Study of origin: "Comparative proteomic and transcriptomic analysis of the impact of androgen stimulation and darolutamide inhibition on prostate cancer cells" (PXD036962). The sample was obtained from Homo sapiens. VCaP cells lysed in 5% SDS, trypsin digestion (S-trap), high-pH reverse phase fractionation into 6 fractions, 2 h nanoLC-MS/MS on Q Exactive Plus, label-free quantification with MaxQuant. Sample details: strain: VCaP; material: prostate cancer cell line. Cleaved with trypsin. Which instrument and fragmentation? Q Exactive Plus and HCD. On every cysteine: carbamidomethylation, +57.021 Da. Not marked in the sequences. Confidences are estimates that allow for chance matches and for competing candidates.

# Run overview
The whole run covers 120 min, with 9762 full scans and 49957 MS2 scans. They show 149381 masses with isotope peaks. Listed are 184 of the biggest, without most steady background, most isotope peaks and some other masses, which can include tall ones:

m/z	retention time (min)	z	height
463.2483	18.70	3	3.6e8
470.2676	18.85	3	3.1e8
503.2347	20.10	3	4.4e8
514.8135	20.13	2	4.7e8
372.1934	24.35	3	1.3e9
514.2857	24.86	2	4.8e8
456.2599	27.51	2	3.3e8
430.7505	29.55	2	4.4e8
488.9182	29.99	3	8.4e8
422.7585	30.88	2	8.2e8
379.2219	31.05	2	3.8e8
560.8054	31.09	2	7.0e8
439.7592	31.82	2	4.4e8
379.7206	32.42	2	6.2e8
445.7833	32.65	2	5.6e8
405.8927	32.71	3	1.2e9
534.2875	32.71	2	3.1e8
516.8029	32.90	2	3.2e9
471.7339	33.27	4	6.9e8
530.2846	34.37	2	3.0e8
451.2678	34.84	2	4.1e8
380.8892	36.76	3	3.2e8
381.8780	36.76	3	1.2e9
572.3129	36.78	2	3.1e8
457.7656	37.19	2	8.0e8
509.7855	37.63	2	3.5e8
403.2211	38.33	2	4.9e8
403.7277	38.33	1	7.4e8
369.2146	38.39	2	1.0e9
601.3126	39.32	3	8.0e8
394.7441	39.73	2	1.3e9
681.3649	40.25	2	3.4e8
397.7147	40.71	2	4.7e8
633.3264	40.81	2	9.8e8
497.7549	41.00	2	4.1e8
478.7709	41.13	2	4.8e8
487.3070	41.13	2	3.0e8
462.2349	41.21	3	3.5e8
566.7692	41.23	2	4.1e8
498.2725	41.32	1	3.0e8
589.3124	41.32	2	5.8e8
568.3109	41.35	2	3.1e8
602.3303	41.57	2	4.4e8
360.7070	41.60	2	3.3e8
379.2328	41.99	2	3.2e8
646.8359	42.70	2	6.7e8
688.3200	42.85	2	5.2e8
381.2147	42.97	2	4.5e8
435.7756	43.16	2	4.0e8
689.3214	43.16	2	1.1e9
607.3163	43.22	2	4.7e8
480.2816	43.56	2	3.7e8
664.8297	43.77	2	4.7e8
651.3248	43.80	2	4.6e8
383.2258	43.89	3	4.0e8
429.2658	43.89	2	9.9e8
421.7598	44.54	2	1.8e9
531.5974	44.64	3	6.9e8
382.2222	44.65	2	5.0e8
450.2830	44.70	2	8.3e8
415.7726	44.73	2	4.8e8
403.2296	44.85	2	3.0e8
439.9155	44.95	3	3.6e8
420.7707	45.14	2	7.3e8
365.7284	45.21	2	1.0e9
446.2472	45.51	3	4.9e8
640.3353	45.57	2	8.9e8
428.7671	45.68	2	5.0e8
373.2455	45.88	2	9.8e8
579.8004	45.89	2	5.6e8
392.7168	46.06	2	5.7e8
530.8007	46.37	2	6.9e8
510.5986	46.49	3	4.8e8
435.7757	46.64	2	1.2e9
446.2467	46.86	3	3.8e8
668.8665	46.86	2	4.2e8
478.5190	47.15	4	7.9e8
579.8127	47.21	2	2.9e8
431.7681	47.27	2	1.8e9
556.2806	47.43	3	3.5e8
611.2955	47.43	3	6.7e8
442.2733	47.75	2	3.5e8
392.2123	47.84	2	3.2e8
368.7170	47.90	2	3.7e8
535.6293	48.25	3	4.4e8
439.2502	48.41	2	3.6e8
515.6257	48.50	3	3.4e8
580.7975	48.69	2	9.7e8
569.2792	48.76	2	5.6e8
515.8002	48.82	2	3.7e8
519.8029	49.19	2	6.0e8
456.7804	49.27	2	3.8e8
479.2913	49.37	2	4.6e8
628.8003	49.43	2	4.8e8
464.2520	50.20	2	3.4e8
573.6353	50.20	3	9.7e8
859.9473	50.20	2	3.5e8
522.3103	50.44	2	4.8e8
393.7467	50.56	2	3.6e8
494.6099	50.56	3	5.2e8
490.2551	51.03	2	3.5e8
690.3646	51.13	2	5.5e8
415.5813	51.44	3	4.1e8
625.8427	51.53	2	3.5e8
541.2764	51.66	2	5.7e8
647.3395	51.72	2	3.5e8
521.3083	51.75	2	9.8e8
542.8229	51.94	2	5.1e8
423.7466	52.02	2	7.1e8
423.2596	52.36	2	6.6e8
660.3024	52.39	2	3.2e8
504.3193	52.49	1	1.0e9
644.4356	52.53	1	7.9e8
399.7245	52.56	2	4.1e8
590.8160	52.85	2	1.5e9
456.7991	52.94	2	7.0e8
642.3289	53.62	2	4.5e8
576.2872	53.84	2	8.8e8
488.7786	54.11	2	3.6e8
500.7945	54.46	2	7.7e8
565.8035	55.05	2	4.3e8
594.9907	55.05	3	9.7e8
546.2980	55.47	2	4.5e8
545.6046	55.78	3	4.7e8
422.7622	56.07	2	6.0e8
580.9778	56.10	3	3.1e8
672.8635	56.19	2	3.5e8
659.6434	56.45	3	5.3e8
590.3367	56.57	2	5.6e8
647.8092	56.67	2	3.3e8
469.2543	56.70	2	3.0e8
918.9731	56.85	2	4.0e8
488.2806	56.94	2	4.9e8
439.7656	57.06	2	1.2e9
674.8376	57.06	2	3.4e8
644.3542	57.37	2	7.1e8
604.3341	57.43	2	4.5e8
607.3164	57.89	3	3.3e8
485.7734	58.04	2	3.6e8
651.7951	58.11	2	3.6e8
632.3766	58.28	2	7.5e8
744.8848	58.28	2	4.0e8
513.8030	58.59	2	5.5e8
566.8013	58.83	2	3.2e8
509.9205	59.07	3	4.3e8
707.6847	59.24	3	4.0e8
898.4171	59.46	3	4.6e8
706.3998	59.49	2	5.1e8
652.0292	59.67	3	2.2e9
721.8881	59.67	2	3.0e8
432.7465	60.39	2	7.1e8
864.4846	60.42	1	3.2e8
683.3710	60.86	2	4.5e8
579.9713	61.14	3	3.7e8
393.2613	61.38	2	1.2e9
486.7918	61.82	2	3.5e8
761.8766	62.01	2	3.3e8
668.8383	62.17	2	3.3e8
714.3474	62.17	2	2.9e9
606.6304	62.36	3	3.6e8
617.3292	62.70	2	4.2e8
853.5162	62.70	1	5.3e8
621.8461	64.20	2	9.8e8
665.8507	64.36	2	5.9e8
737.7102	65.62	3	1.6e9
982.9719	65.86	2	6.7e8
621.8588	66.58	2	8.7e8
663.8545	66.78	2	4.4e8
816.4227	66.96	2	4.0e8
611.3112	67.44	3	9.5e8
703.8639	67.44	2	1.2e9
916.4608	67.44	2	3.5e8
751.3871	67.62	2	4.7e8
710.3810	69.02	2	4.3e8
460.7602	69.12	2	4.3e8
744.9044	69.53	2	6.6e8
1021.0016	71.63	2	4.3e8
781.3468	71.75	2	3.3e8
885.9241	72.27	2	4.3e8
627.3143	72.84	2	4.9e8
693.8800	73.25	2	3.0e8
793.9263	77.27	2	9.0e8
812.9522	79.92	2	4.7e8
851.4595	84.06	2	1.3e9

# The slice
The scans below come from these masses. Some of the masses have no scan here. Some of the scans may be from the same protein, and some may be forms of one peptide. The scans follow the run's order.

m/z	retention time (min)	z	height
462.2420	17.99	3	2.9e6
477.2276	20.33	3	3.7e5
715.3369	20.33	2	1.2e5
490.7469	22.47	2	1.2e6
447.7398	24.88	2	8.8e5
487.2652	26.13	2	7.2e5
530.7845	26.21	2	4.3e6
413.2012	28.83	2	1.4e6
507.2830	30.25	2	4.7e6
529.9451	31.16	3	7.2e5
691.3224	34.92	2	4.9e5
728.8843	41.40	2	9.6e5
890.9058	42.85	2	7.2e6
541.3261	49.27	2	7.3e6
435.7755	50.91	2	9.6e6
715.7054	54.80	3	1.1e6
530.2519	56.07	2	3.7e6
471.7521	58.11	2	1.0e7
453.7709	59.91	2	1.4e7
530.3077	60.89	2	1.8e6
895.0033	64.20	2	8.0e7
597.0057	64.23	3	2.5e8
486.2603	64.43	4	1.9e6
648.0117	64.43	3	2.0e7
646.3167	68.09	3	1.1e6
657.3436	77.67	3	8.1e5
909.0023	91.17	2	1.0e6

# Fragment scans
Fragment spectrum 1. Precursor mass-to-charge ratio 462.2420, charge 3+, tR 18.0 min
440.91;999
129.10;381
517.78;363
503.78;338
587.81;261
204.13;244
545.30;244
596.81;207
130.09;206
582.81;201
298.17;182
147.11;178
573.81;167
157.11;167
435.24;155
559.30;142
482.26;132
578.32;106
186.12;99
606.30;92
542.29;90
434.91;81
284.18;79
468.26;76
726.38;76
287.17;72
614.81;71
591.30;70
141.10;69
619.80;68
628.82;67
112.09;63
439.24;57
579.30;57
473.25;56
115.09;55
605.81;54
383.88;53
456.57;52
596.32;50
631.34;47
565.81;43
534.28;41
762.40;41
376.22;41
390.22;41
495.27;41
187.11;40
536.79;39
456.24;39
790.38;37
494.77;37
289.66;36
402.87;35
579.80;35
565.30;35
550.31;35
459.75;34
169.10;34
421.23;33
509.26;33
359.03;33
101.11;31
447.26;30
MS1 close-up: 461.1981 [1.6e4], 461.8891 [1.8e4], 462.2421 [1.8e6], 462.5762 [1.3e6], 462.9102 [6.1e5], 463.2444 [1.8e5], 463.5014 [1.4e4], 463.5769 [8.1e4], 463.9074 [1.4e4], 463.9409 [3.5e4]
Assignments:
| m/z | ion |
|---|---|
| 147.11 | y1 +K |
| 204.13 | y2 +G |
| 606.30 | y6 |
| 790.38 | y8 +PS |
| 614.81 | y13++ |
| 439.24 | b5 |
| 298.17 | b6++ +R |
| 390.22 | b8++ +PS |
| 482.26 | b10++ +PS |
| 517.78 | b11++ +A |
| 591.30 | b12++ +M[Oxidation] |
| 619.80 | b13++ +G |
| 129.10 | y1-H2O |
| 130.09 | y1-NH3 |
| 186.12 | y2-H2O |
| 187.11 | y2-NH3 |
| 287.17 | y3-CH4SO |
| 542.29 | y6-CH4SO |
| 726.38 | y8-CH4SO |
| 582.81 | y13-CH4SO++ |
| 605.81 | y13-H2O++ |
| 421.23 | b5-H2O |
| 578.32 | b6-NH3 |
| 289.66 | b6-NH3++ |
| 762.40 | b8-NH3 |
| 473.25 | b10-H2O++ |
| 509.26 | b11-NH3++ |
| 440.91 | prec-CH4SO+++ |
| 456.24 | prec-H2O+++ |
| 101.11 | imm(K) |
| 112.09 | imm(R-NH3) |
| 456.57 | prec-H2O+++ iso1 |
Potential peptides:
#1 RPAGGRPSPSAM[Oxidation]GK | confident, 99%
Source protein: La-related protein 4B (LARP4B, Q92615)

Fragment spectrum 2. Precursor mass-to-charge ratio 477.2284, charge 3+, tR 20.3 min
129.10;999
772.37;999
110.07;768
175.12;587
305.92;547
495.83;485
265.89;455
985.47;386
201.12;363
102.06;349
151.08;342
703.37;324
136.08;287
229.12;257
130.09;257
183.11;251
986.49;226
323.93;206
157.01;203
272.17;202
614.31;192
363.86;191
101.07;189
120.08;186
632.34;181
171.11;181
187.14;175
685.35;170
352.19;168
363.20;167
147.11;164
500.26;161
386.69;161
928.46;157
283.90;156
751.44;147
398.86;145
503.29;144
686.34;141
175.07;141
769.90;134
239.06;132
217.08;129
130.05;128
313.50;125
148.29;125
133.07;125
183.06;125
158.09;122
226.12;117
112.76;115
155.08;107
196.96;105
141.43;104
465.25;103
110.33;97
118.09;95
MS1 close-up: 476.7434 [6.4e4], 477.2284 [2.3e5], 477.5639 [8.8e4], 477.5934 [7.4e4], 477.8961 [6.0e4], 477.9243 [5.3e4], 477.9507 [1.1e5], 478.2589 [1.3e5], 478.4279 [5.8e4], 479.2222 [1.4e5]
Assignments:
| m/z | ion |
|---|---|
| 175.12 | y1 +R |
| 363.20 | y3 +TS |
| 500.26 | y4 +H |
| 614.31 | y5 +N |
| 685.35 | y6 +A |
| 772.37 | y7 +S |
| 386.69 | y7++ |
| 928.46 | y9 +GV |
| 985.47 | y10 +G |
| 229.12 | b2 +ID |
| 158.09 | y1-NH3 |
| 201.12 | a2 |
| 102.06 | imm(E) |
| 110.07 | imm(H) |
Potential peptides:
#1 IDSEGGVSANHTSR | confident, 99%
Source protein: Peroxisomal multifunctional enzyme type 2 (HSD17B4, P51659)

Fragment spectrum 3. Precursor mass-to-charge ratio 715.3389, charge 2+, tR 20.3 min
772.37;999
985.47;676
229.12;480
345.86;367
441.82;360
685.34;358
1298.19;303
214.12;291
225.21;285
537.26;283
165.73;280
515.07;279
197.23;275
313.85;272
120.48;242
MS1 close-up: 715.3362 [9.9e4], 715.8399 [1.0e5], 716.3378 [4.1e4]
Same neutral mass as scan 2, in a different charge state and at about the same time. Recurring here: that scan's b2, y6, y7 and y10.
Assignments:
| m/z | ion |
|---|---|
| 685.34 | y6 |
| 772.37 | y7 +S |
| 985.47 | y10 +GGV |
| 229.12 | b2 +ID |
Potential peptides:
#1 IDSEGGVSANHTSR | probable, 90%
Source protein: Peroxisomal multifunctional enzyme type 2 (HSD17B4, P51659)

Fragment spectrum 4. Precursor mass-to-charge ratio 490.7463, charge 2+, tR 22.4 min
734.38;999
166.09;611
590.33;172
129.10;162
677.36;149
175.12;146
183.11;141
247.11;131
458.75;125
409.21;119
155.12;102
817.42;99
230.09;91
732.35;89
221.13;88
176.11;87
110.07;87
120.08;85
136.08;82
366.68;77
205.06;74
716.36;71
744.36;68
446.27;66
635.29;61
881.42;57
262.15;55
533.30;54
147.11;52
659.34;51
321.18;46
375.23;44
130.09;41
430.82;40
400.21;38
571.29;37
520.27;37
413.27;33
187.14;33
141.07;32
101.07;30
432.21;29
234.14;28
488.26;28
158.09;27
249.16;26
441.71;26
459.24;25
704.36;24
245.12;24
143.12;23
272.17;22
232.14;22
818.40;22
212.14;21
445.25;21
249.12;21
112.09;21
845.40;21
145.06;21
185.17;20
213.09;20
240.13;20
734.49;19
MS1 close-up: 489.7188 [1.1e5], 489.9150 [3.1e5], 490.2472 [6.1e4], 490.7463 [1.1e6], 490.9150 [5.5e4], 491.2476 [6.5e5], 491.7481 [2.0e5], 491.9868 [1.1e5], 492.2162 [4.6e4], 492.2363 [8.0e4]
Assignments:
| m/z | ion |
|---|---|
| 175.12 | y1 +R |
| 262.15 | y2 +S |
| 375.23 | y3 +L |
| 446.27 | y4 +A |
| 533.30 | y5 +S |
| 590.33 | y6 +G |
| 677.36 | y7 +S |
| 734.38 | y8 +G |
| 881.42 | y9 +M[Oxidation] |
| 247.11 | b2 +VM[Oxidation] |
| 158.09 | y1-NH3 |
| 245.12 | y2-NH3 |
| 659.34 | y7-H2O |
| 716.36 | y8-H2O |
| 817.42 | y9-CH4SO |
| 432.21 | y9-H2O++ |
| 183.11 | b2-CH4SO |
| 240.13 | b3-CH4SO |
| 458.75 | prec-CH4SO++ |
| 112.09 | imm(R-NH3) |
Potential peptides:
#1 VM[Oxidation]GSGSALSR | confident, 99%
Source protein: Sedoheptulokinase (SHPK, Q9UHJ6)

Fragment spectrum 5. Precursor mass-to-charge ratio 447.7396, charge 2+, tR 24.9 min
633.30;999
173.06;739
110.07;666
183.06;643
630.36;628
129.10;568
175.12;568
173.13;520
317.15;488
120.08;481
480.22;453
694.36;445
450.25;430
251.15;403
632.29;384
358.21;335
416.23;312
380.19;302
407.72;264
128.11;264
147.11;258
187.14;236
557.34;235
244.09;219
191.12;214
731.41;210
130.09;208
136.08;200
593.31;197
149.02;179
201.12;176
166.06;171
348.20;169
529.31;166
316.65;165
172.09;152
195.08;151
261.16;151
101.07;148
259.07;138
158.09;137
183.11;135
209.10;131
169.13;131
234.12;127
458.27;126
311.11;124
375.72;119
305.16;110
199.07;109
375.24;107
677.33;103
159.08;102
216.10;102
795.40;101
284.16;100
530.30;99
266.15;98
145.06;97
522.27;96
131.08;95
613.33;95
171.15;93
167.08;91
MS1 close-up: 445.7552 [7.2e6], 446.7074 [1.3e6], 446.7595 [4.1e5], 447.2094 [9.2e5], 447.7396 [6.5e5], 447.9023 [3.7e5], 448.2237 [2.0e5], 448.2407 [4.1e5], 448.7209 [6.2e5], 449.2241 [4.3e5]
Assignments:
| m/z | ion |
|---|---|
| 175.12 | y1 +R |
| 480.22 | y4 +SM[Oxidation]A |
| 593.31 | y5 +I |
| 694.36 | y6 +T |
| 795.40 | y7 +T |
| 201.12 | b2 +VT |
| 158.09 | y1-NH3 |
| 416.23 | y4-CH4SO |
| 529.31 | y5-CH4SO |
| 630.36 | y6-CH4SO |
| 677.33 | y6-NH3 |
| 731.41 | y7-CH4SO |
| 183.11 | b2-H2O |
| 284.16 | b3-H2O |
| 173.13 | a2 |
Potential peptides:
#1 VTTISM[Oxidation]AR | confident, 99%
Source protein: Protein virilizer homolog (VIRMA, Q69YN4)

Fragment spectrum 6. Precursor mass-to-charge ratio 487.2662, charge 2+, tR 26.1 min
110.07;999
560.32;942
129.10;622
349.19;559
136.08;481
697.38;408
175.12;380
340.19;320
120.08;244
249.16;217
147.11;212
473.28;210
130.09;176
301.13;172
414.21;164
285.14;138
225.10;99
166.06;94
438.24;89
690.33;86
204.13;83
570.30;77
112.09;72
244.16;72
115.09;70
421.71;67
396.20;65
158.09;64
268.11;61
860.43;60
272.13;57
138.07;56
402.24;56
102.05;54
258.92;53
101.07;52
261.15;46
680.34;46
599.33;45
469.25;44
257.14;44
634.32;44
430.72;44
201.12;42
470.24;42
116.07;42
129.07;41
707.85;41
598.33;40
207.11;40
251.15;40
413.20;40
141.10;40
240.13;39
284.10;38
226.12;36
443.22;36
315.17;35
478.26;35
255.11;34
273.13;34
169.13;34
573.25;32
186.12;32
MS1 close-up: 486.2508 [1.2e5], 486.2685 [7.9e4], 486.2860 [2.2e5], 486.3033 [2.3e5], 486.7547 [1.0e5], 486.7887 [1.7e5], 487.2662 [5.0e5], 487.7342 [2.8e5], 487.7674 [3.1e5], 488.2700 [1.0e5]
Assignments:
| m/z | ion |
|---|---|
| 175.12 | y1 +R |
| 402.24 | y3 +LN |
| 473.28 | y4 +A |
| 560.32 | y5 +S |
| 697.38 | y6 +H |
| 349.19 | y6++ |
| 860.43 | y7 +Y |
| 430.72 | y7++ |
| 414.21 | b3 +LYH |
| 158.09 | y1-NH3 |
| 272.13 | y2-NH3 |
| 680.34 | y6-NH3 |
| 340.19 | y6-H2O++ |
| 421.71 | y7-H2O++ |
| 396.20 | b3-H2O |
| 249.16 | a2 |
| 478.26 | prec-H2O++ |
| 225.10 | internal HS |
| 273.13 | internal YH-CO |
| 301.13 | internal YH |
| 110.07 | imm(H) |
| 112.09 | imm(R-NH3) |
| 136.08 | imm(Y) |
Potential peptides:
#1 LYHSALNR | confident, 99%
Source protein: Cilia- and flagella-associated protein 97 (CFAP97, Q9P2B7)

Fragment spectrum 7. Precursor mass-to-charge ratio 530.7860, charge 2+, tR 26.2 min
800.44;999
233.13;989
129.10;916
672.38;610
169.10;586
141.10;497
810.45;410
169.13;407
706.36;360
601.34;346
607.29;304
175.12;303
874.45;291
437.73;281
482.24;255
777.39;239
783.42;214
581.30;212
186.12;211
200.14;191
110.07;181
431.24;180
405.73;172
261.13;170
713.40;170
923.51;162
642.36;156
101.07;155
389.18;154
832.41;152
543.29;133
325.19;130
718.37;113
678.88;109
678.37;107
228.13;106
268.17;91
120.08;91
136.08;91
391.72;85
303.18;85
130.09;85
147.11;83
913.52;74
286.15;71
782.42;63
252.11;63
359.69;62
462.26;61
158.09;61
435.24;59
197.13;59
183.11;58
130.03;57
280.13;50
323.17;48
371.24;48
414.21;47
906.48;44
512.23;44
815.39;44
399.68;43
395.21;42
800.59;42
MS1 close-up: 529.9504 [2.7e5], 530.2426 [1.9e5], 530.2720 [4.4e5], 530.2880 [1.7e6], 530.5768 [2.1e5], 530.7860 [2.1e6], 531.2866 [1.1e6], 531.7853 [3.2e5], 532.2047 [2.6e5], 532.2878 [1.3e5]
Assignments:
| m/z | ion |
|---|---|
| 175.12 | y1 +R |
| 303.18 | y2 +Q |
| 431.24 | y3 +Q |
| 601.34 | y5 +AV |
| 672.38 | y6 +A |
| 800.44 | y7 +Q |
| 913.52 | y8 +I |
| 261.13 | b2 +M[Oxidation]I |
| 389.18 | b3 +Q |
| 158.09 | y1-NH3 |
| 286.15 | y2-NH3 |
| 414.21 | y3-NH3 |
| 783.42 | y7-NH3 |
| 197.13 | b2-CH4SO |
| 325.19 | b3-CH4SO |
| 233.13 | a2 |
| 101.07 | imm(Q) |
Potential peptides:
#1 M[Oxidation]IQAAVQQR | confident, 99%
Source protein: Sedoheptulokinase (SHPK, Q9UHJ6)
Likely also present: NLNHVSYGR [z=2] - b2 228.13, y3 395.21, y4 482.24, y5 581.30, y6 718.37, y7 832.41

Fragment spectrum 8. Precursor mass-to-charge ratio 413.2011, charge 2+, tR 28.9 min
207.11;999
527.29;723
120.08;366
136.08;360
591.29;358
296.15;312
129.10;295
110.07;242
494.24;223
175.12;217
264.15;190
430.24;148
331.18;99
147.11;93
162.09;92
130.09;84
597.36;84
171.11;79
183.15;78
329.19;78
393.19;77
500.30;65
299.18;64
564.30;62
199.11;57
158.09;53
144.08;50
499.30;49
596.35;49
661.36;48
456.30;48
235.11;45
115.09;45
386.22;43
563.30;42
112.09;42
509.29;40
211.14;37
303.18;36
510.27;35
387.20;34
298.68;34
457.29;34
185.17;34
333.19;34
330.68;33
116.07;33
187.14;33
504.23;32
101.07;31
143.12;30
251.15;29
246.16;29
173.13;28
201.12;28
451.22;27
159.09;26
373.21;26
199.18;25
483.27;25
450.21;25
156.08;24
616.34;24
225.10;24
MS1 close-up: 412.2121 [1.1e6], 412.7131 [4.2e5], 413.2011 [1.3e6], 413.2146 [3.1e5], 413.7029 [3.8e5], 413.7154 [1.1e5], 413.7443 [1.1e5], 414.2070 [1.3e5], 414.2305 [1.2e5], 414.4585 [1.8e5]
Assignments:
| m/z | ion |
|---|---|
| 175.12 | y1 +R |
| 246.16 | y2 +A |
| 393.19 | y3 +M[Oxidation] |
| 494.24 | y4 +T |
| 591.29 | y5 +P |
| 296.15 | y5++ |
| 235.11 | b2 +SF |
| 158.09 | y1-NH3 |
| 329.19 | y3-CH4SO |
| 430.24 | y4-CH4SO |
| 527.29 | y5-CH4SO |
| 264.15 | y5-CH4SO++ |
| 207.11 | a2 |
| 112.09 | imm(R-NH3) |
| 120.08 | imm(F) |
Potential peptides:
#1 SFPTM[Oxidation]AR | confident, 98%
Source protein: Protein virilizer homolog (VIRMA, Q69YN4)

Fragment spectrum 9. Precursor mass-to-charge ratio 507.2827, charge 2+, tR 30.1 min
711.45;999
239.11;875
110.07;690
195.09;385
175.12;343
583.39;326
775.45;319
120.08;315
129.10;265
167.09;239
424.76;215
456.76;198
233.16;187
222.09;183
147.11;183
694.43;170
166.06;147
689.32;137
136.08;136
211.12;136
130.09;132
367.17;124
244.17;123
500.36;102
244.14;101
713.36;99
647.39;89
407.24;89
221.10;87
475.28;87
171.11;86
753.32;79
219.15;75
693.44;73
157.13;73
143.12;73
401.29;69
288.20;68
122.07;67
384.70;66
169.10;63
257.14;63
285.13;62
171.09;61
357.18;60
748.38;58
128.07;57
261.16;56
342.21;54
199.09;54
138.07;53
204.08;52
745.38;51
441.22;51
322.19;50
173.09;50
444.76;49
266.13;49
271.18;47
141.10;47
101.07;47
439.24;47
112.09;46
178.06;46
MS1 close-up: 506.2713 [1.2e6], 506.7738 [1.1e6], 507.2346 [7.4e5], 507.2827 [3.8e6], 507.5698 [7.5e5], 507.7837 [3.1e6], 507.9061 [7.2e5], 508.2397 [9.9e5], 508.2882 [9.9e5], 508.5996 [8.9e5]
Assignments:
| m/z | ion |
|---|---|
| 175.12 | y1 +R |
| 288.20 | y2 +L |
| 401.29 | y3 +L |
| 500.36 | y4 +V |
| 647.39 | y5 +M[Oxidation] |
| 775.45 | y6 +Q |
| 456.76 | y7++ +H |
| 239.11 | b2 +TH |
| 367.17 | b3 +Q |
| 271.18 | y2-NH3 |
| 583.39 | y5-CH4SO |
| 711.45 | y6-CH4SO |
| 424.76 | y7-CH4SO++ |
| 221.10 | b2-H2O |
| 211.12 | a2 |
| 475.28 | prec-CH4SO++ |
| 101.07 | imm(Q) |
| 110.07 | imm(H) |
| 112.09 | imm(R-NH3) |
Potential peptides:
#1 THQM[Oxidation]VLLR | confident, 99%
Source protein: Nuclear pore complex protein Nup107 (NUP107, P57740)

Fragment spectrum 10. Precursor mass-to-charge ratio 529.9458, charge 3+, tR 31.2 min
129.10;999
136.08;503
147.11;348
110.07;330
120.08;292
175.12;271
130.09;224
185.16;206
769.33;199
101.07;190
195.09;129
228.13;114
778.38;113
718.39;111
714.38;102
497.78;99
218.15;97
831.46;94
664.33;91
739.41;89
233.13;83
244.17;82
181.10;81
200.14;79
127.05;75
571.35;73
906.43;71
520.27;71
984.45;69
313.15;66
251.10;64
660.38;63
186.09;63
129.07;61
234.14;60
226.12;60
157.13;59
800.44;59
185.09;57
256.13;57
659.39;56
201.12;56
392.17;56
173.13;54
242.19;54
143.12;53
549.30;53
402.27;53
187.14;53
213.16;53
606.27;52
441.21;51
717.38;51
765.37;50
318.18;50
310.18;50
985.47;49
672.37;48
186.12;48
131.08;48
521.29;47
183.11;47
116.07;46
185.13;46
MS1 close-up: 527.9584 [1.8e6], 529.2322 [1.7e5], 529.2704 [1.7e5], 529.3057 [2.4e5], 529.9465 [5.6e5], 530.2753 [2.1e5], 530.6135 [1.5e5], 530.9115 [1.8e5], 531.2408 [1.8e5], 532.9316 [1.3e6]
Assignments:
| m/z | ion |
|---|---|
| 147.11 | y1 +K |
| 218.15 | y2 +A |
| 402.27 | y4 +AL |
| 549.30 | y5 +M[Oxidation] |
| 664.33 | y6 +D |
| 778.38 | y7 +N |
| 906.43 | y9 +GA |
| 242.19 | b2 +KL |
| 739.41 | b8 |
| 129.10 | y1-H2O |
| 130.09 | y1-NH3 |
| 200.14 | y2-H2O |
| 201.12 | y2-NH3 |
| 714.38 | y7-CH4SO |
| 101.07 | imm(Q) |
Potential peptides:
#1 KLPSAGQGANDM[Oxidation]ALAK | confident, 99%
Source protein: Cytospin-A (SPECC1L, Q69YQ0)

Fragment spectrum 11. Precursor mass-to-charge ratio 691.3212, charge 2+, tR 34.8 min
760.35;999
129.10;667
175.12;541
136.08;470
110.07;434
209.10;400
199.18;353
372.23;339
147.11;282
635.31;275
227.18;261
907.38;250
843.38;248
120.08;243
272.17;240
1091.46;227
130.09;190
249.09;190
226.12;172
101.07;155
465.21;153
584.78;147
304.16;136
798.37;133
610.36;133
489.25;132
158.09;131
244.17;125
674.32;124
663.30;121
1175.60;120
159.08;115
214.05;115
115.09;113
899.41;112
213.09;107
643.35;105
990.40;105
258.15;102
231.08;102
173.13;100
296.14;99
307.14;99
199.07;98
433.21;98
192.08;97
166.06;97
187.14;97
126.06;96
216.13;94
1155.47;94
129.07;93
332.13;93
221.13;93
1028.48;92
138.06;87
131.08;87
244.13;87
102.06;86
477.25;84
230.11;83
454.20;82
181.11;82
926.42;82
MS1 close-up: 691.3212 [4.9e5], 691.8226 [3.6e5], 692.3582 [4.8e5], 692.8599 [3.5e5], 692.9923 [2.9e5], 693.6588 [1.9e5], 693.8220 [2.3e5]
Assignments:
| m/z | ion |
|---|---|
| 175.12 | y1 +R |
| 304.16 | y2 +E |
| 433.21 | y3 +E |
| 663.30 | y5 +TE |
| 760.35 | y6 +P |
| 907.38 | y7 +M[Oxidation] |
| 454.20 | y7++ |
| 1155.47 | y9 +TM[Oxidation] |
| 227.18 | b2 +LL |
| 158.09 | y1-NH3 |
| 843.38 | y7-CH4SO |
| 199.18 | a2 |
| 102.06 | imm(E) |
Potential peptides:
#1 LLTM[Oxidation]M[Oxidation]PTEEER | confident, 99%
Source protein: FH1/FH2 domain-containing protein 1 (FHOD1, Q9Y613)

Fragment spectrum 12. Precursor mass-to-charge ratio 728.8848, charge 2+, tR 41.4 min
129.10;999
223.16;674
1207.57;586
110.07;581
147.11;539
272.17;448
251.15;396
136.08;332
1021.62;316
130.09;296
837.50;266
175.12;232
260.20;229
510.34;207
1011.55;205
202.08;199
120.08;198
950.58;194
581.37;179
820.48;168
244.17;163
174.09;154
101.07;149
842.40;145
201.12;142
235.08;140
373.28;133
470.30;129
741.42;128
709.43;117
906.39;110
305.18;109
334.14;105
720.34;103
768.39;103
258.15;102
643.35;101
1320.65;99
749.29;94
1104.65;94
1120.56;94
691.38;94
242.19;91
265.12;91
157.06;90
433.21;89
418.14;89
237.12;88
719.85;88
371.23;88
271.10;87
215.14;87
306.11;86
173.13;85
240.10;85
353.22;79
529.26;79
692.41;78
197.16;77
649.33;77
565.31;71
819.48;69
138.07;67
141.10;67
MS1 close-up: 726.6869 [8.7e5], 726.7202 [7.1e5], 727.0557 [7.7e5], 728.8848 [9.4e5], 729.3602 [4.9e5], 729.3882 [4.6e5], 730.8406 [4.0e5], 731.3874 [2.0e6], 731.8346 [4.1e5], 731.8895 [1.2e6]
Assignments:
| m/z | ion |
|---|---|
| 147.11 | y1 +K |
| 260.20 | y2 +L |
| 373.28 | y3 +L |
| 510.34 | y4 +H |
| 581.37 | y5 +A |
| 709.43 | y6 +Q |
| 837.50 | y7 +Q |
| 950.58 | y8 +L |
| 1021.62 | y9 +A |
| 202.08 | b2 +NS |
| 129.10 | y1-H2O |
| 130.09 | y1-NH3 |
| 242.19 | y2-H2O |
| 692.41 | y6-NH3 |
| 820.48 | y7-NH3 |
| 1104.65 | y10-CH4SO |
| 271.10 | b3-H2O |
| 418.14 | b4-H2O |
| 174.09 | a2 |
| 306.11 | internal SM[Oxidation]A |
| 101.07 | imm(Q) |
| 110.07 | imm(H) |
Potential peptides:
#1 NSSM[Oxidation]ALQQAHLLK | confident, 99%
Source protein: Huntingtin (HTT, P42858)

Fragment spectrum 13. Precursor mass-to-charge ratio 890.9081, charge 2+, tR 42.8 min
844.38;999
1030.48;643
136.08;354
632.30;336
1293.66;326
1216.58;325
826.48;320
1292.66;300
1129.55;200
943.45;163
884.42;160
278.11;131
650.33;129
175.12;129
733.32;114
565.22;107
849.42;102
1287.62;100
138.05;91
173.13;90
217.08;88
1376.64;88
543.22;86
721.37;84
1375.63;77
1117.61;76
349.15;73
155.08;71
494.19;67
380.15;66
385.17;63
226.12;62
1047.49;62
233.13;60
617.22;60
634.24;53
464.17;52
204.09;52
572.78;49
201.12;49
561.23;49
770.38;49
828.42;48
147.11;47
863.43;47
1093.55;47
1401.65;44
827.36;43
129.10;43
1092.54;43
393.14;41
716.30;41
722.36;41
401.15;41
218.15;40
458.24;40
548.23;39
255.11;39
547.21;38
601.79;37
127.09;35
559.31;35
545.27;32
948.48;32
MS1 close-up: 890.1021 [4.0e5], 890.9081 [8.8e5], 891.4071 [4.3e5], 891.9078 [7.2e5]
Assignments:
| m/z | ion |
|---|---|
| 175.12 | y1 +R |
| 458.24 | y4 +GPE |
| 545.27 | y5 +S |
| 632.30 | y6 +S |
| 844.38 | y8 +PD |
| 943.45 | y9 +V |
| 1030.48 | y10 +S |
| 1129.55 | y11 +V |
| 1216.58 | y12 +S |
| 1287.62 | y13 +A |
| 1401.65 | y14 +N |
| 217.08 | b2 +TD |
| 380.15 | b3 +Y |
| 494.19 | b4 +N |
| 565.22 | b5 +A |
| 827.36 | y8-NH3 |
| 547.21 | b5-H2O |
| 634.24 | b6-H2O |
| 733.32 | b7-H2O |
| 127.09 | internal GP-CO |
| 155.08 | internal GP |
| 278.11 | internal YN |
| 349.15 | internal YNA |
| 393.14 | internal DYN |
| 136.08 | imm(Y) |
Potential peptides:
#1 TDYNASVSVPDSSGPER | confident, 99%
Source protein: Heterogeneous nuclear ribonucleoprotein K (HNRNPK, P61978)

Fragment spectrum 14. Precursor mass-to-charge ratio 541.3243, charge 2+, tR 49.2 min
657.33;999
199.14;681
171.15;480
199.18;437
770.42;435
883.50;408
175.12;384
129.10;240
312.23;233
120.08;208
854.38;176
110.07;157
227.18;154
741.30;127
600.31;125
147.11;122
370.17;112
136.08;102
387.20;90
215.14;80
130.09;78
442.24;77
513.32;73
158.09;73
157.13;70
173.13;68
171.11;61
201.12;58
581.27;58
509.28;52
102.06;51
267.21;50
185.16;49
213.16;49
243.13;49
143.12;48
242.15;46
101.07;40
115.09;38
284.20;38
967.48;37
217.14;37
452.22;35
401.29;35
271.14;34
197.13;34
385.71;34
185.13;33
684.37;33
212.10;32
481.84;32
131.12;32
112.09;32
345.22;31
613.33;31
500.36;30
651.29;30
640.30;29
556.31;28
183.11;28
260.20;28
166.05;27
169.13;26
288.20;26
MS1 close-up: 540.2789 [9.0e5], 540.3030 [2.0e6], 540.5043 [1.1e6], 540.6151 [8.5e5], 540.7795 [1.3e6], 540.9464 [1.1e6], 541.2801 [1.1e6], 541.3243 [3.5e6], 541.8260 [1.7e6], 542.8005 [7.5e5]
Assignments:
| m/z | ion |
|---|---|
| 175.12 | y1 +R |
| 387.20 | y3 +PD |
| 600.31 | y5 +GK[Formyl] |
| 657.33 | y6 +G |
| 770.42 | y7 +I |
| 385.71 | y7++ |
| 883.50 | y8 +L |
| 199.14 | b2 +VV |
| 312.23 | b3 +L |
| 158.09 | y1-NH3 |
| 370.17 | y3-NH3 |
| 640.30 | y6-NH3 |
| 171.15 | a2 |
| 143.12 | internal IG-CO |
| 171.11 | internal IG |
| 185.16 | internal VL-CO |
| 199.18 | internal LI-CO |
| 213.16 | internal VL |
| 227.18 | internal LI |
| 271.14 | internal GGK[Formyl] |
| 284.20 | internal LIG |
| 112.09 | imm(R-NH3) |
Potential peptides:
#1 VVLIGGK[Formyl]PDR | probable, 90%
Source protein: Heterogeneous nuclear ribonucleoprotein K (HNRNPK, P61978)

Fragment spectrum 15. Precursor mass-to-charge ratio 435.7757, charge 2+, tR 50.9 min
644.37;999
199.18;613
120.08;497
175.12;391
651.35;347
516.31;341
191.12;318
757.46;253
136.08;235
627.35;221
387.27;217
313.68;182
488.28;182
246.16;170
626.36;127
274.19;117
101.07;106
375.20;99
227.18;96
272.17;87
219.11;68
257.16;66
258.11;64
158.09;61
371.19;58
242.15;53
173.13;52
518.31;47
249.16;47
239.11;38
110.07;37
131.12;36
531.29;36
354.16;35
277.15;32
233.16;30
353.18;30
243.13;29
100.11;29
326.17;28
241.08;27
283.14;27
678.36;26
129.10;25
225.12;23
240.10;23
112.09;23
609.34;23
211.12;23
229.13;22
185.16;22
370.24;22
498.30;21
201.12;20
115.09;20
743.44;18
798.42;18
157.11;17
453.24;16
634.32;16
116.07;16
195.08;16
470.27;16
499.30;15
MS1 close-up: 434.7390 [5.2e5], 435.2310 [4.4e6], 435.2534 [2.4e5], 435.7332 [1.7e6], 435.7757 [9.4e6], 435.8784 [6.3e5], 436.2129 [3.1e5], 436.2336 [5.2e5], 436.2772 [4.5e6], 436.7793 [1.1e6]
Assignments:
| m/z | ion |
|---|---|
| 175.12 | y1 +R |
| 274.19 | y2 +V |
| 387.27 | y3 +I |
| 516.31 | y4 +E |
| 644.37 | y5 +Q |
| 757.46 | y6 +L |
| 227.18 | b2 +LL |
| 157.11 | y1-H2O |
| 158.09 | y1-NH3 |
| 257.16 | y2-NH3 |
| 370.24 | y3-NH3 |
| 498.30 | y4-H2O |
| 626.36 | y5-H2O |
| 627.35 | y5-NH3 |
| 313.68 | y5-H2O++ |
| 199.18 | a2 |
| 225.12 | internal EI-H2O |
| 240.10 | internal QE-H2O |
| 242.15 | internal LQ |
| 243.13 | internal EI |
| 258.11 | internal QE |
| 353.18 | internal LQE-H2O |
| 371.19 | internal LQE |
| 101.07 | imm(Q) |
| 112.09 | imm(R-NH3) |
Potential peptides:
#1 LLQEIVR | confident, 99%
Source protein: Protein virilizer homolog (VIRMA, Q69YN4)
Likely also present: AFYLEAR [z=2] - b2 219.11, y2 246.16, y3 375.20, y4 488.28, y5 651.35, y6 798.42

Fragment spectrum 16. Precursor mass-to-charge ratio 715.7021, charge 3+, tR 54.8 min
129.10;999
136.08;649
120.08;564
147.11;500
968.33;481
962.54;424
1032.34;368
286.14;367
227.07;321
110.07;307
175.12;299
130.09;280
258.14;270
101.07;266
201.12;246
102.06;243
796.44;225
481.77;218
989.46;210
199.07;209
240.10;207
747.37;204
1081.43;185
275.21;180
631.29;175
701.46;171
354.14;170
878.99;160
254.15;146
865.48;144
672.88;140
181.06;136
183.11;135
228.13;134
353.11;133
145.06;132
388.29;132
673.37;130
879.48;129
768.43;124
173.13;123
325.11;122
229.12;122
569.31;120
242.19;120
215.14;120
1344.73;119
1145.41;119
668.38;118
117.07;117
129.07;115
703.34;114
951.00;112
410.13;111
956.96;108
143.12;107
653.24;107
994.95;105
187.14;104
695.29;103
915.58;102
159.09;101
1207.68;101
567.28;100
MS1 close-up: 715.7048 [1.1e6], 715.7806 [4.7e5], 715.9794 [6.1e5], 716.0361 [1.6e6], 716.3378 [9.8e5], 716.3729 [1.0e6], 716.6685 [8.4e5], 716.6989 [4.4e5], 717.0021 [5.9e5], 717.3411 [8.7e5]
Assignments:
| m/z | ion |
|---|---|
| 147.11 | y1 +K |
| 275.21 | y2 +K |
| 388.29 | y3 +L |
| 701.46 | y6 +ALE |
| 915.58 | y8 +TL |
| 1207.68 | y10 +YE |
| 1344.73 | y11 +H |
| 672.88 | y11++ |
| 878.99 | y15++ |
| 951.00 | y17++ +GS |
| 129.10 | y1-H2O |
| 130.09 | y1-NH3 |
| 227.07 | b2-H2O |
| 102.06 | a1 |
| 101.07 | imm(Q) |
| 110.07 | imm(H) |
| 136.08 | imm(Y) |
Potential peptides:
#1 EDGSGQQVHYETLALELKK | confident, 99%
Source protein: Nesprin-2 (SYNE2, Q8WXH0)

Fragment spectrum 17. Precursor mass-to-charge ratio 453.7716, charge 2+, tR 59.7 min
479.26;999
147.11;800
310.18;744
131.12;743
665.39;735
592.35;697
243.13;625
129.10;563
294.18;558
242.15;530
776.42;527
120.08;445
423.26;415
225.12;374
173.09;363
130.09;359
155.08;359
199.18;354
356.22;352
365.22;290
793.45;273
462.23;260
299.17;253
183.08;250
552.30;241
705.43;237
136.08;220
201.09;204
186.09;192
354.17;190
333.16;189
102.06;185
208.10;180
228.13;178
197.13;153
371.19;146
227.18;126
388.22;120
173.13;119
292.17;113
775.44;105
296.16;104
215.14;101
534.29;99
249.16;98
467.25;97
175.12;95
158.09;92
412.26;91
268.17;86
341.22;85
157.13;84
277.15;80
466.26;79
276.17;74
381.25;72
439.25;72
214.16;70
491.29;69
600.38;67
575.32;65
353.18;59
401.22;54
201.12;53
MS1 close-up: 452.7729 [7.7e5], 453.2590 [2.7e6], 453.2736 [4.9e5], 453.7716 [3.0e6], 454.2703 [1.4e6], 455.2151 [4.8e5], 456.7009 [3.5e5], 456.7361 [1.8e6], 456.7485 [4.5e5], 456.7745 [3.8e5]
Assignments:
| m/z | ion |
|---|---|
| 147.11 | y1 +K |
| 310.18 | y2 +Y |
| 423.26 | y3 +L |
| 552.30 | y4 +E |
| 665.39 | y5 +L |
| 793.45 | y6 +Q |
| 242.15 | b2 +LQ |
| 129.10 | y1-H2O |
| 130.09 | y1-NH3 |
| 292.17 | y2-H2O |
| 534.29 | y4-H2O |
| 775.44 | y6-H2O |
| 776.42 | y6-NH3 |
| 388.22 | y6-H2O++ |
| 225.12 | b2-NH3 |
| 466.26 | b4-H2O |
| 467.25 | b4-NH3 |
| 214.16 | a2 |
| 353.18 | internal QLE-H2O |
| 356.22 | internal LEL |
| 371.19 | internal QLE |
| 102.06 | imm(E) |
| 136.08 | imm(Y) |
Potential peptides:
#1 LQLELYK | confident, 98%
Source protein: Huntingtin (HTT, P42858)

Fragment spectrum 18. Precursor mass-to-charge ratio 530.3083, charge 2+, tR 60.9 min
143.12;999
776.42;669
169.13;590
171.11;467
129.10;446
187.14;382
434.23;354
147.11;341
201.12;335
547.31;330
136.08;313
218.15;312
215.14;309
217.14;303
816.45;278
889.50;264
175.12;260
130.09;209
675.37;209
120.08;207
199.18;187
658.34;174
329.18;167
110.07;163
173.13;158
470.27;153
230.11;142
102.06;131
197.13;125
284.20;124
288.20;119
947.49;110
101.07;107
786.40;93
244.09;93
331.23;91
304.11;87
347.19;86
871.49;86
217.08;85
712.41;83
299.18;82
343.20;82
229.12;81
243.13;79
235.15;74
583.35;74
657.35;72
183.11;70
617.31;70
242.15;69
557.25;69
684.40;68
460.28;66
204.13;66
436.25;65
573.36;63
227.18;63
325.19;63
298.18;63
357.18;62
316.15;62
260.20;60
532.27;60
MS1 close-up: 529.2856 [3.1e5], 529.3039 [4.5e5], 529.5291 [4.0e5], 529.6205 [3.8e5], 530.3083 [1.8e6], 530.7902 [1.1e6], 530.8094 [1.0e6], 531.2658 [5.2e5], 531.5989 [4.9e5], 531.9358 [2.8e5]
Assignments:
| m/z | ion |
|---|---|
| 147.11 | y1 +K |
| 218.15 | y2 +A |
| 347.19 | y3 +E |
| 434.23 | y4 +S |
| 547.31 | y5 +L |
| 675.37 | y6 +Q |
| 776.42 | y7 +T |
| 889.50 | y8 +L |
| 171.11 | b2 +GL |
| 284.20 | b3 +L |
| 129.10 | y1-H2O |
| 130.09 | y1-NH3 |
| 201.12 | y2-NH3 |
| 329.18 | y3-H2O |
| 657.35 | y6-H2O |
| 658.34 | y6-NH3 |
| 871.49 | y8-H2O |
| 436.25 | y8-H2O++ |
| 143.12 | a2 |
| 187.14 | internal LT-CO |
| 197.13 | internal LT-H2O |
| 199.18 | internal LL-CO |
| 215.14 | internal LT |
| 217.08 | internal SE |
| 227.18 | internal LL |
| 230.11 | internal TQ |
| 242.15 | internal QL |
| 325.19 | internal LTQ-H2O |
| 343.20 | internal LTQ |
| 101.07 | imm(Q) |
| 102.06 | imm(E) |
Potential peptides:
#1 GLLTQLSEAK | confident, 99%
Source protein: Ecotropic viral integration site 5 protein homolog (EVI5, O60447)

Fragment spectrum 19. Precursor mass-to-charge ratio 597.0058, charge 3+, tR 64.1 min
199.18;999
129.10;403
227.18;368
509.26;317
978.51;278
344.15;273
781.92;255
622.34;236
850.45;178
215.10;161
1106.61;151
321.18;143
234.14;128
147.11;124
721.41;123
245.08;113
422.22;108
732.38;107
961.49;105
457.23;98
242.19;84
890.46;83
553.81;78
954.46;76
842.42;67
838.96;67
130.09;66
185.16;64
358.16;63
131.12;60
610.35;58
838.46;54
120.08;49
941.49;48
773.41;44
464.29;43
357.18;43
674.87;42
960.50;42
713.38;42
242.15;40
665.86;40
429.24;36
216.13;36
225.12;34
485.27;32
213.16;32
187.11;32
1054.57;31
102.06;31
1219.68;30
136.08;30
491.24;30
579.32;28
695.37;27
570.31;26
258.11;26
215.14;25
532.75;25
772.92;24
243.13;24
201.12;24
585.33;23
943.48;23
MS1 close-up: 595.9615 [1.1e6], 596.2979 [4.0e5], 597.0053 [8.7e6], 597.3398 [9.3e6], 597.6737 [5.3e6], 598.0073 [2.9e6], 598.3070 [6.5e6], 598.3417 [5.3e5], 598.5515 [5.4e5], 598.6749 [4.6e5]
Assignments:
| m/z | ion |
|---|---|
| 147.11 | y1 +K |
| 234.14 | y2 +S |
| 321.18 | y3 +S |
| 422.22 | y4 +T |
| 509.26 | y5 +S |
| 622.34 | y6 +I |
| 721.41 | y7 +V |
| 850.45 | y8 +E |
| 978.51 | y9 +Q |
| 1106.61 | y10 +K |
| 553.81 | y10++ |
| 1219.68 | y11 +L |
| 610.35 | y11++ |
| 674.87 | y12++ +E |
| 732.38 | y13++ +D |
| 781.92 | y14++ +V |
| 838.46 | y15++ +I |
| 227.18 | b2 +II |
| 129.10 | y1-H2O |
| 130.09 | y1-NH3 |
| 216.13 | y2-H2O |
| 491.24 | y5-H2O |
| 960.50 | y9-H2O |
| 961.49 | y9-NH3 |
| 665.86 | y12-H2O++ |
| 772.92 | y14-H2O++ |
| 773.41 | y14-NH3++ |
| 199.18 | a2 |
| 185.16 | internal IV-CO |
| 187.11 | internal VD-CO |
| 201.12 | internal IS |
| 213.16 | internal IV |
| 215.10 | internal VD |
| 225.12 | internal EL-H2O |
| 242.19 | internal LK |
| 243.13 | internal EL |
| 245.08 | internal DE |
| 258.11 | internal QE |
| 344.15 | internal VDE |
| 357.18 | internal QEV |
| 358.16 | internal DEL |
| 429.24 | internal EVIS |
| 457.23 | internal IVDE |
| 485.27 | internal KQEV |
| 102.06 | imm(E) |
| 838.96 | y15++ iso1 |
Potential peptides:
#1 IIVDELKQEVISTSSK | confident, 99%
Source protein: Small ribosomal subunit protein RACK1 (RACK1, P63244)

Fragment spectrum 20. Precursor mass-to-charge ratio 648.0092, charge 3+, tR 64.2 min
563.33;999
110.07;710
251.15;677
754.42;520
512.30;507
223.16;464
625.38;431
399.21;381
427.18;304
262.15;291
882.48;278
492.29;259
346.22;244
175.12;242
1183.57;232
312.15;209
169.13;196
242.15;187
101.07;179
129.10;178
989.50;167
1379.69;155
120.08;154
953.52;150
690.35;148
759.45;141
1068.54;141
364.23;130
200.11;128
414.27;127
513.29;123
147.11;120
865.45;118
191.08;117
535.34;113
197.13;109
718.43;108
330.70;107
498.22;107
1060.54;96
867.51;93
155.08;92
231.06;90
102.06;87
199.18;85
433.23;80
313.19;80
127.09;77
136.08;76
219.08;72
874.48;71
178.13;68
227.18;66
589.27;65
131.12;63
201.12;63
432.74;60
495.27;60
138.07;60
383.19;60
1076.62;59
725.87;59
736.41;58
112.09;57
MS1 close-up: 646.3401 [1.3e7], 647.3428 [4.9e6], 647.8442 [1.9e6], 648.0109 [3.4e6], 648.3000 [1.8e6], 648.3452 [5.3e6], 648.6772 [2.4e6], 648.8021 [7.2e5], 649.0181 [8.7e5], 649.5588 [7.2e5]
Assignments:
| m/z | ion |
|---|---|
| 175.12 | y1 +R |
| 262.15 | y2 +S |
| 399.21 | y3 +H |
| 200.11 | y3++ |
| 512.30 | y4 +L |
| 625.38 | y5 +I |
| 313.19 | y5++ |
| 754.42 | y6 +E |
| 882.48 | y7 +Q |
| 953.52 | y8 +A |
| 1068.54 | y9 +D |
| 1183.57 | y10 +D |
| 1379.69 | y12 +PV |
| 690.35 | y12++ |
| 725.87 | y13++ +A |
| 251.15 | b2 +HL |
| 364.23 | b3 +L |
| 492.29 | b4 +Q |
| 563.33 | b5 +A |
| 330.70 | b6++ +P |
| 759.45 | b7 +V |
| 874.48 | b8 +D |
| 989.50 | b9 +D |
| 1060.54 | b10 +A |
| 736.41 | y6-H2O |
| 865.45 | y7-NH3 |
| 432.74 | y7-H2O++ |
| 433.23 | y7-NH3++ |
| 346.22 | b3-H2O |
| 223.16 | a2 |
| 535.34 | a5 |
| 169.13 | internal PV-CO |
| 197.13 | internal PV |
| 199.18 | internal LL-CO |
| 227.18 | internal LL |
| 231.06 | internal DD |
| 242.15 | internal LQ |
| 312.15 | internal PVD |
| 383.19 | internal APVD |
| 427.18 | internal PVDD |
| 498.22 | internal PVDDA |
| 101.07 | imm(Q) |
| 102.06 | imm(E) |
| 110.07 | imm(H) |
| 112.09 | imm(R-NH3) |
Potential peptides:
#1 HLLQAPVDDAQEILHSR | confident, 99%
Source protein: Protein transport protein Sec23A (SEC23A, Q15436)

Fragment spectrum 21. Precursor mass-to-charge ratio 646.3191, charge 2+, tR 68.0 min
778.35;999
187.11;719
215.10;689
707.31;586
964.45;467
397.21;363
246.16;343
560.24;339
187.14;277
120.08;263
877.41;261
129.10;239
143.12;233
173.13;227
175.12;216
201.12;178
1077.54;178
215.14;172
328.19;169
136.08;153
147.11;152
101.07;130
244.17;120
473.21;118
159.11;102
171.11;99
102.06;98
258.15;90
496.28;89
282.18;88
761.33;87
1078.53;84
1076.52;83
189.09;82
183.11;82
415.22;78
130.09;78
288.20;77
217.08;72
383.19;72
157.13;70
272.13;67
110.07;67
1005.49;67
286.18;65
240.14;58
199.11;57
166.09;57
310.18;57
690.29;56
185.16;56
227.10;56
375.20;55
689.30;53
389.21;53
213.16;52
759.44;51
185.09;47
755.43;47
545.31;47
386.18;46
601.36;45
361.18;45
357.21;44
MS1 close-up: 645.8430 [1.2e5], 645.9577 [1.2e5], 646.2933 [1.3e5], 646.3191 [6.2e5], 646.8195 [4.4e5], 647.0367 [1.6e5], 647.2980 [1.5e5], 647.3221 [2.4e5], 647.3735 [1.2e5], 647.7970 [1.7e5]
Assignments:
| m/z | ion |
|---|---|
| 175.12 | y1 +R |
| 386.18 | y3 +D[Dehydrated]N |
| 473.21 | y4 +S |
| 560.24 | y5 +S |
| 707.31 | y6 +F |
| 778.35 | y7 +A |
| 877.41 | y8 +V |
| 964.45 | y9 +S |
| 1077.54 | y10 +L |
| 215.10 | b2 +DV |
| 328.19 | b3 +L |
| 415.22 | b4 +S |
| 272.13 | y2-NH3 |
| 689.30 | y6-H2O |
| 690.29 | y6-NH3 |
| 310.18 | b3-H2O |
| 397.21 | b4-H2O |
| 496.28 | b5-H2O |
| 187.11 | a2 |
| 143.12 | internal VA-CO |
| 171.11 | internal VA |
| 173.13 | internal LS-CO |
| 183.11 | internal LS-H2O |
| 185.16 | internal VL-CO |
| 201.12 | internal LS |
| 213.16 | internal VL |
| 240.14 | internal SVA-H2O |
| 258.15 | internal SVA |
| 120.08 | imm(F) |
Potential peptides:
#1 DVLSVAFSSD[Dehydrated]NR | probable, 85%
#2 something unlisted | unlikely, 15%
Source protein: Small ribosomal subunit protein RACK1 (RACK1, P63244)

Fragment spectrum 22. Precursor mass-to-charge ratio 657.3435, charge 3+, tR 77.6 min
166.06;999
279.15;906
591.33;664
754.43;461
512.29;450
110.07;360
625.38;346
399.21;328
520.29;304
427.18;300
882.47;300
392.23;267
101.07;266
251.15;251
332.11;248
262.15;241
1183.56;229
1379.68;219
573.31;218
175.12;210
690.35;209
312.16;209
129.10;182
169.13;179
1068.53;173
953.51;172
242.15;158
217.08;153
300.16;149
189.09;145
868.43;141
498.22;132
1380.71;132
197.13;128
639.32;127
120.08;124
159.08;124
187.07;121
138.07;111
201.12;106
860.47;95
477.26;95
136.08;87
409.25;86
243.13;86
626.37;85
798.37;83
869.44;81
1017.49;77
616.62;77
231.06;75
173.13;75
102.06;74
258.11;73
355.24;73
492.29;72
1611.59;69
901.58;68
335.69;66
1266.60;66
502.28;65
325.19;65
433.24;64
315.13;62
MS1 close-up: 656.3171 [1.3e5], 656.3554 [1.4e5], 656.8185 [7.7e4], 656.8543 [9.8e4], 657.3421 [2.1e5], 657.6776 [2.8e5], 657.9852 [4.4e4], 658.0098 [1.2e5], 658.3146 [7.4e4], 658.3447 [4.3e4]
Relative to scan 20, the neutral mass is about 28.00 Da heavier. Recurring here: that scan's y5, y6, y7, y8, y9, y10, y12 and y12++. Shifted by that mass: scan 20's b2 to 279.15, b3 to 392.23, b4 to 520.29, b5 to 591.33, b9 to 1017.49.
Assignments:
| m/z | ion |
|---|---|
| 175.12 | y1 +R |
| 262.15 | y2 +S |
| 399.21 | y3 +H |
| 512.29 | y4 +L |
| 625.38 | y5 +I |
| 754.43 | y6 +E |
| 882.47 | y7 +Q |
| 953.51 | y8 +A |
| 477.26 | y8++ |
| 1068.53 | y9 +D |
| 1183.56 | y10 +D |
| 1379.68 | y12 +PV |
| 690.35 | y12++ |
| 166.06 | b1 +[Formyl]-H |
| 279.15 | b2 +L |
| 392.23 | b3 +L |
| 520.29 | b4 +Q |
| 591.33 | b5 +A |
| 1017.49 | b9 |
| 433.24 | y7-NH3++ |
| 502.28 | b4-H2O |
| 573.31 | b5-H2O |
| 335.69 | b6-H2O++ |
| 138.07 | a1 |
| 251.15 | a2 |
| 492.29 | a4 |
| 159.08 | internal DA-CO |
| 169.13 | internal PV-CO |
| 187.07 | internal DA |
| 197.13 | internal PV |
| 231.06 | internal DD |
| 242.15 | internal LQ |
| 243.13 | internal EI |
| 258.11 | internal QE |
| 312.16 | internal PVD |
| 315.13 | internal DAQ |
| 355.24 | internal LLQ |
| 427.18 | internal PVDD |
| 498.22 | internal PVDDA |
| 101.07 | imm(Q) |
| 102.06 | imm(E) |
| 110.07 | imm(H) |
Potential peptides:
#1 [Formyl]-HLLQAPVDDAQEILHSR | probable, 90%
Source protein: Protein transport protein Sec23A (SEC23A, Q15436)

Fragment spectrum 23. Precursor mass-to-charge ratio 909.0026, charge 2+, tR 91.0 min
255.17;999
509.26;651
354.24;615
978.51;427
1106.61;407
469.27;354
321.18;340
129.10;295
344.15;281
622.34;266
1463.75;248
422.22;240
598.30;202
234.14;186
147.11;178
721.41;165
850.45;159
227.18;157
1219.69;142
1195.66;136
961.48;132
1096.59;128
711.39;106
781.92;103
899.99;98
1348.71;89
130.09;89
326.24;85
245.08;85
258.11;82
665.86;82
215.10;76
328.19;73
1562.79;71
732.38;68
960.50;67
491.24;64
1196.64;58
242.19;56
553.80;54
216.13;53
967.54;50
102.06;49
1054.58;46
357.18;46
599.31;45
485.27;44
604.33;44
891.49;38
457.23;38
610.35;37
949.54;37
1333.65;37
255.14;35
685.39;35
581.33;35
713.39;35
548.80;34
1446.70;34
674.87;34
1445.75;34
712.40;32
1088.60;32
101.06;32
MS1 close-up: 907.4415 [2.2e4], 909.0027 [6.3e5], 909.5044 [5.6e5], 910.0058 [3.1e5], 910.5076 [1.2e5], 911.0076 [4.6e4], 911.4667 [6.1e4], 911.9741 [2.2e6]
Compared with scan 19, the neutral mass is about 28.00 Da heavier. The peaks in common include scan 19's y9, y10, y10++, y11, y11++, y12++, y13++ and y14++. Shifted by that mass: scan 19's b2 to 255.17.
Assignments:
| m/z | ion |
|---|---|
| 147.11 | y1 +K |
| 234.14 | y2 +S |
| 321.18 | y3 +S |
| 422.22 | y4 +T |
| 509.26 | y5 +S |
| 622.34 | y6 +I |
| 721.41 | y7 +V |
| 850.45 | y8 +E |
| 978.51 | y9 +Q |
| 1106.61 | y10 +K |
| 553.80 | y10++ |
| 1219.69 | y11 +L |
| 610.35 | y11++ |
| 674.87 | y12++ +E |
| 1463.75 | y13 +D |
| 732.38 | y13++ |
| 781.92 | y14++ +V |
| 255.17 | b2 +[Formyl]-II |
| 354.24 | b3 +V |
| 469.27 | b4 +D |
| 711.39 | b6 +EL |
| 967.54 | b8 +KQ |
| 1096.59 | b9 +E |
| 548.80 | b9++ |
| 1195.66 | b10 +V |
| 129.10 | y1-H2O |
| 130.09 | y1-NH3 |
| 216.13 | y2-H2O |
| 491.24 | y5-H2O |
| 604.33 | y6-H2O |
| 960.50 | y9-H2O |
| 961.48 | y9-NH3 |
| 1088.60 | y10-H2O |
| 665.86 | y12-H2O++ |
| 1445.75 | y13-H2O |
| 949.54 | b8-H2O |
| 227.18 | a2 |
| 326.24 | a3 |
| 899.99 | prec-H2O++ |
| 215.10 | internal VD |
| 242.19 | internal LK |
| 245.08 | internal DE |
| 258.11 | internal QE |
| 328.19 | internal IVD |
| 344.15 | internal VDE |
| 357.18 | internal QEV |
| 457.23 | internal IVDE |
| 485.27 | internal KQEV |
| 102.06 | imm(E) |
Potential peptides:
#1 [Formyl]-IIVDELKQEVISTSSK | probable, 90%
Source protein: Small ribosomal subunit protein RACK1 (RACK1, P63244)

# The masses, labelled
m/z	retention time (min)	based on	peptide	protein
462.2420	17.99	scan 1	RPAGGRPSPSAM[Oxidation]GK	LARP4B
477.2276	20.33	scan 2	IDSEGGVSANHTSR	HSD17B4
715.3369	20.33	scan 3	IDSEGGVSANHTSR	HSD17B4
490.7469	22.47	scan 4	VM[Oxidation]GSGSALSR	SHPK
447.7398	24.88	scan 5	VTTISM[Oxidation]AR	VIRMA
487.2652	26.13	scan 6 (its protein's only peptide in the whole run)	LYHSALNR	CFAP97 (rests on one peptide)
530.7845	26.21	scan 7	M[Oxidation]IQAAVQQR	SHPK
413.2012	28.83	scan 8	SFPTM[Oxidation]AR	VIRMA
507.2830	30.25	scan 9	THQM[Oxidation]VLLR	NUP107
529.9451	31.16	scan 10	KLPSAGQGANDM[Oxidation]ALAK	SPECC1L
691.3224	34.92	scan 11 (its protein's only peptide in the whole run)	LLTM[Oxidation]M[Oxidation]PTEEER	FHOD1 (rests on one peptide)
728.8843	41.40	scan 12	NSSM[Oxidation]ALQQAHLLK	HTT
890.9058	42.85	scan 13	TDYNASVSVPDSSGPER	HNRNPK
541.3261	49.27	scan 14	VVLIGGK[Formyl]PDR	HNRNPK
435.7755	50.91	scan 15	LLQEIVR	VIRMA
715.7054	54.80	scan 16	EDGSGQQVHYETLALELKK	SYNE2
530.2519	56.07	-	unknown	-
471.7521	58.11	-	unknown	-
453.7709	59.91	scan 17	LQLELYK	HTT
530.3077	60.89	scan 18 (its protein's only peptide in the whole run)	GLLTQLSEAK	EVI5 (rests on one peptide)
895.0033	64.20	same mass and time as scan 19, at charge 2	IIVDELKQEVISTSSK	RACK1
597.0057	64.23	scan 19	IIVDELKQEVISTSSK	RACK1
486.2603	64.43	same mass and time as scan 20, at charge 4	HLLQAPVDDAQEILHSR	SEC23A
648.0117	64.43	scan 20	HLLQAPVDDAQEILHSR	SEC23A
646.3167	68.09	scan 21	DVLSVAFSSD[Dehydrated]NR	RACK1
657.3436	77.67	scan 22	[Formyl]-HLLQAPVDDAQEILHSR	SEC23A
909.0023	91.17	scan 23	[Formyl]-IIVDELKQEVISTSSK	RACK1

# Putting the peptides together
- Scans 4 and 7: 2 peptides of Sedoheptulokinase (SHPK, Q9UHJ6). These scans cover residues 354-362 and 427-436 of its 478 residues.
- Scans 5, 8 and 15: 3 peptides of Protein virilizer homolog (VIRMA, Q69YN4). These scans cover residues 652-658, 1000-1007 and 1157-1163 of its 1812 residues.
- Scans 12 and 17: 2 peptides of Huntingtin (HTT, P42858). These scans cover residues 166-172 and 619-631 of its 3142 residues.
- Scans 13 and 14: 2 peptides of Heterogeneous nuclear ribonucleoprotein K (HNRNPK, P61978). These scans cover residues 70-86 and 192-201 of its 463 residues.
- Scans 19, 21 and 23: 2 peptides of Small ribosomal subunit protein RACK1 (RACK1, P63244). These scans cover residues 107-118 and 265-280 of its 317 residues.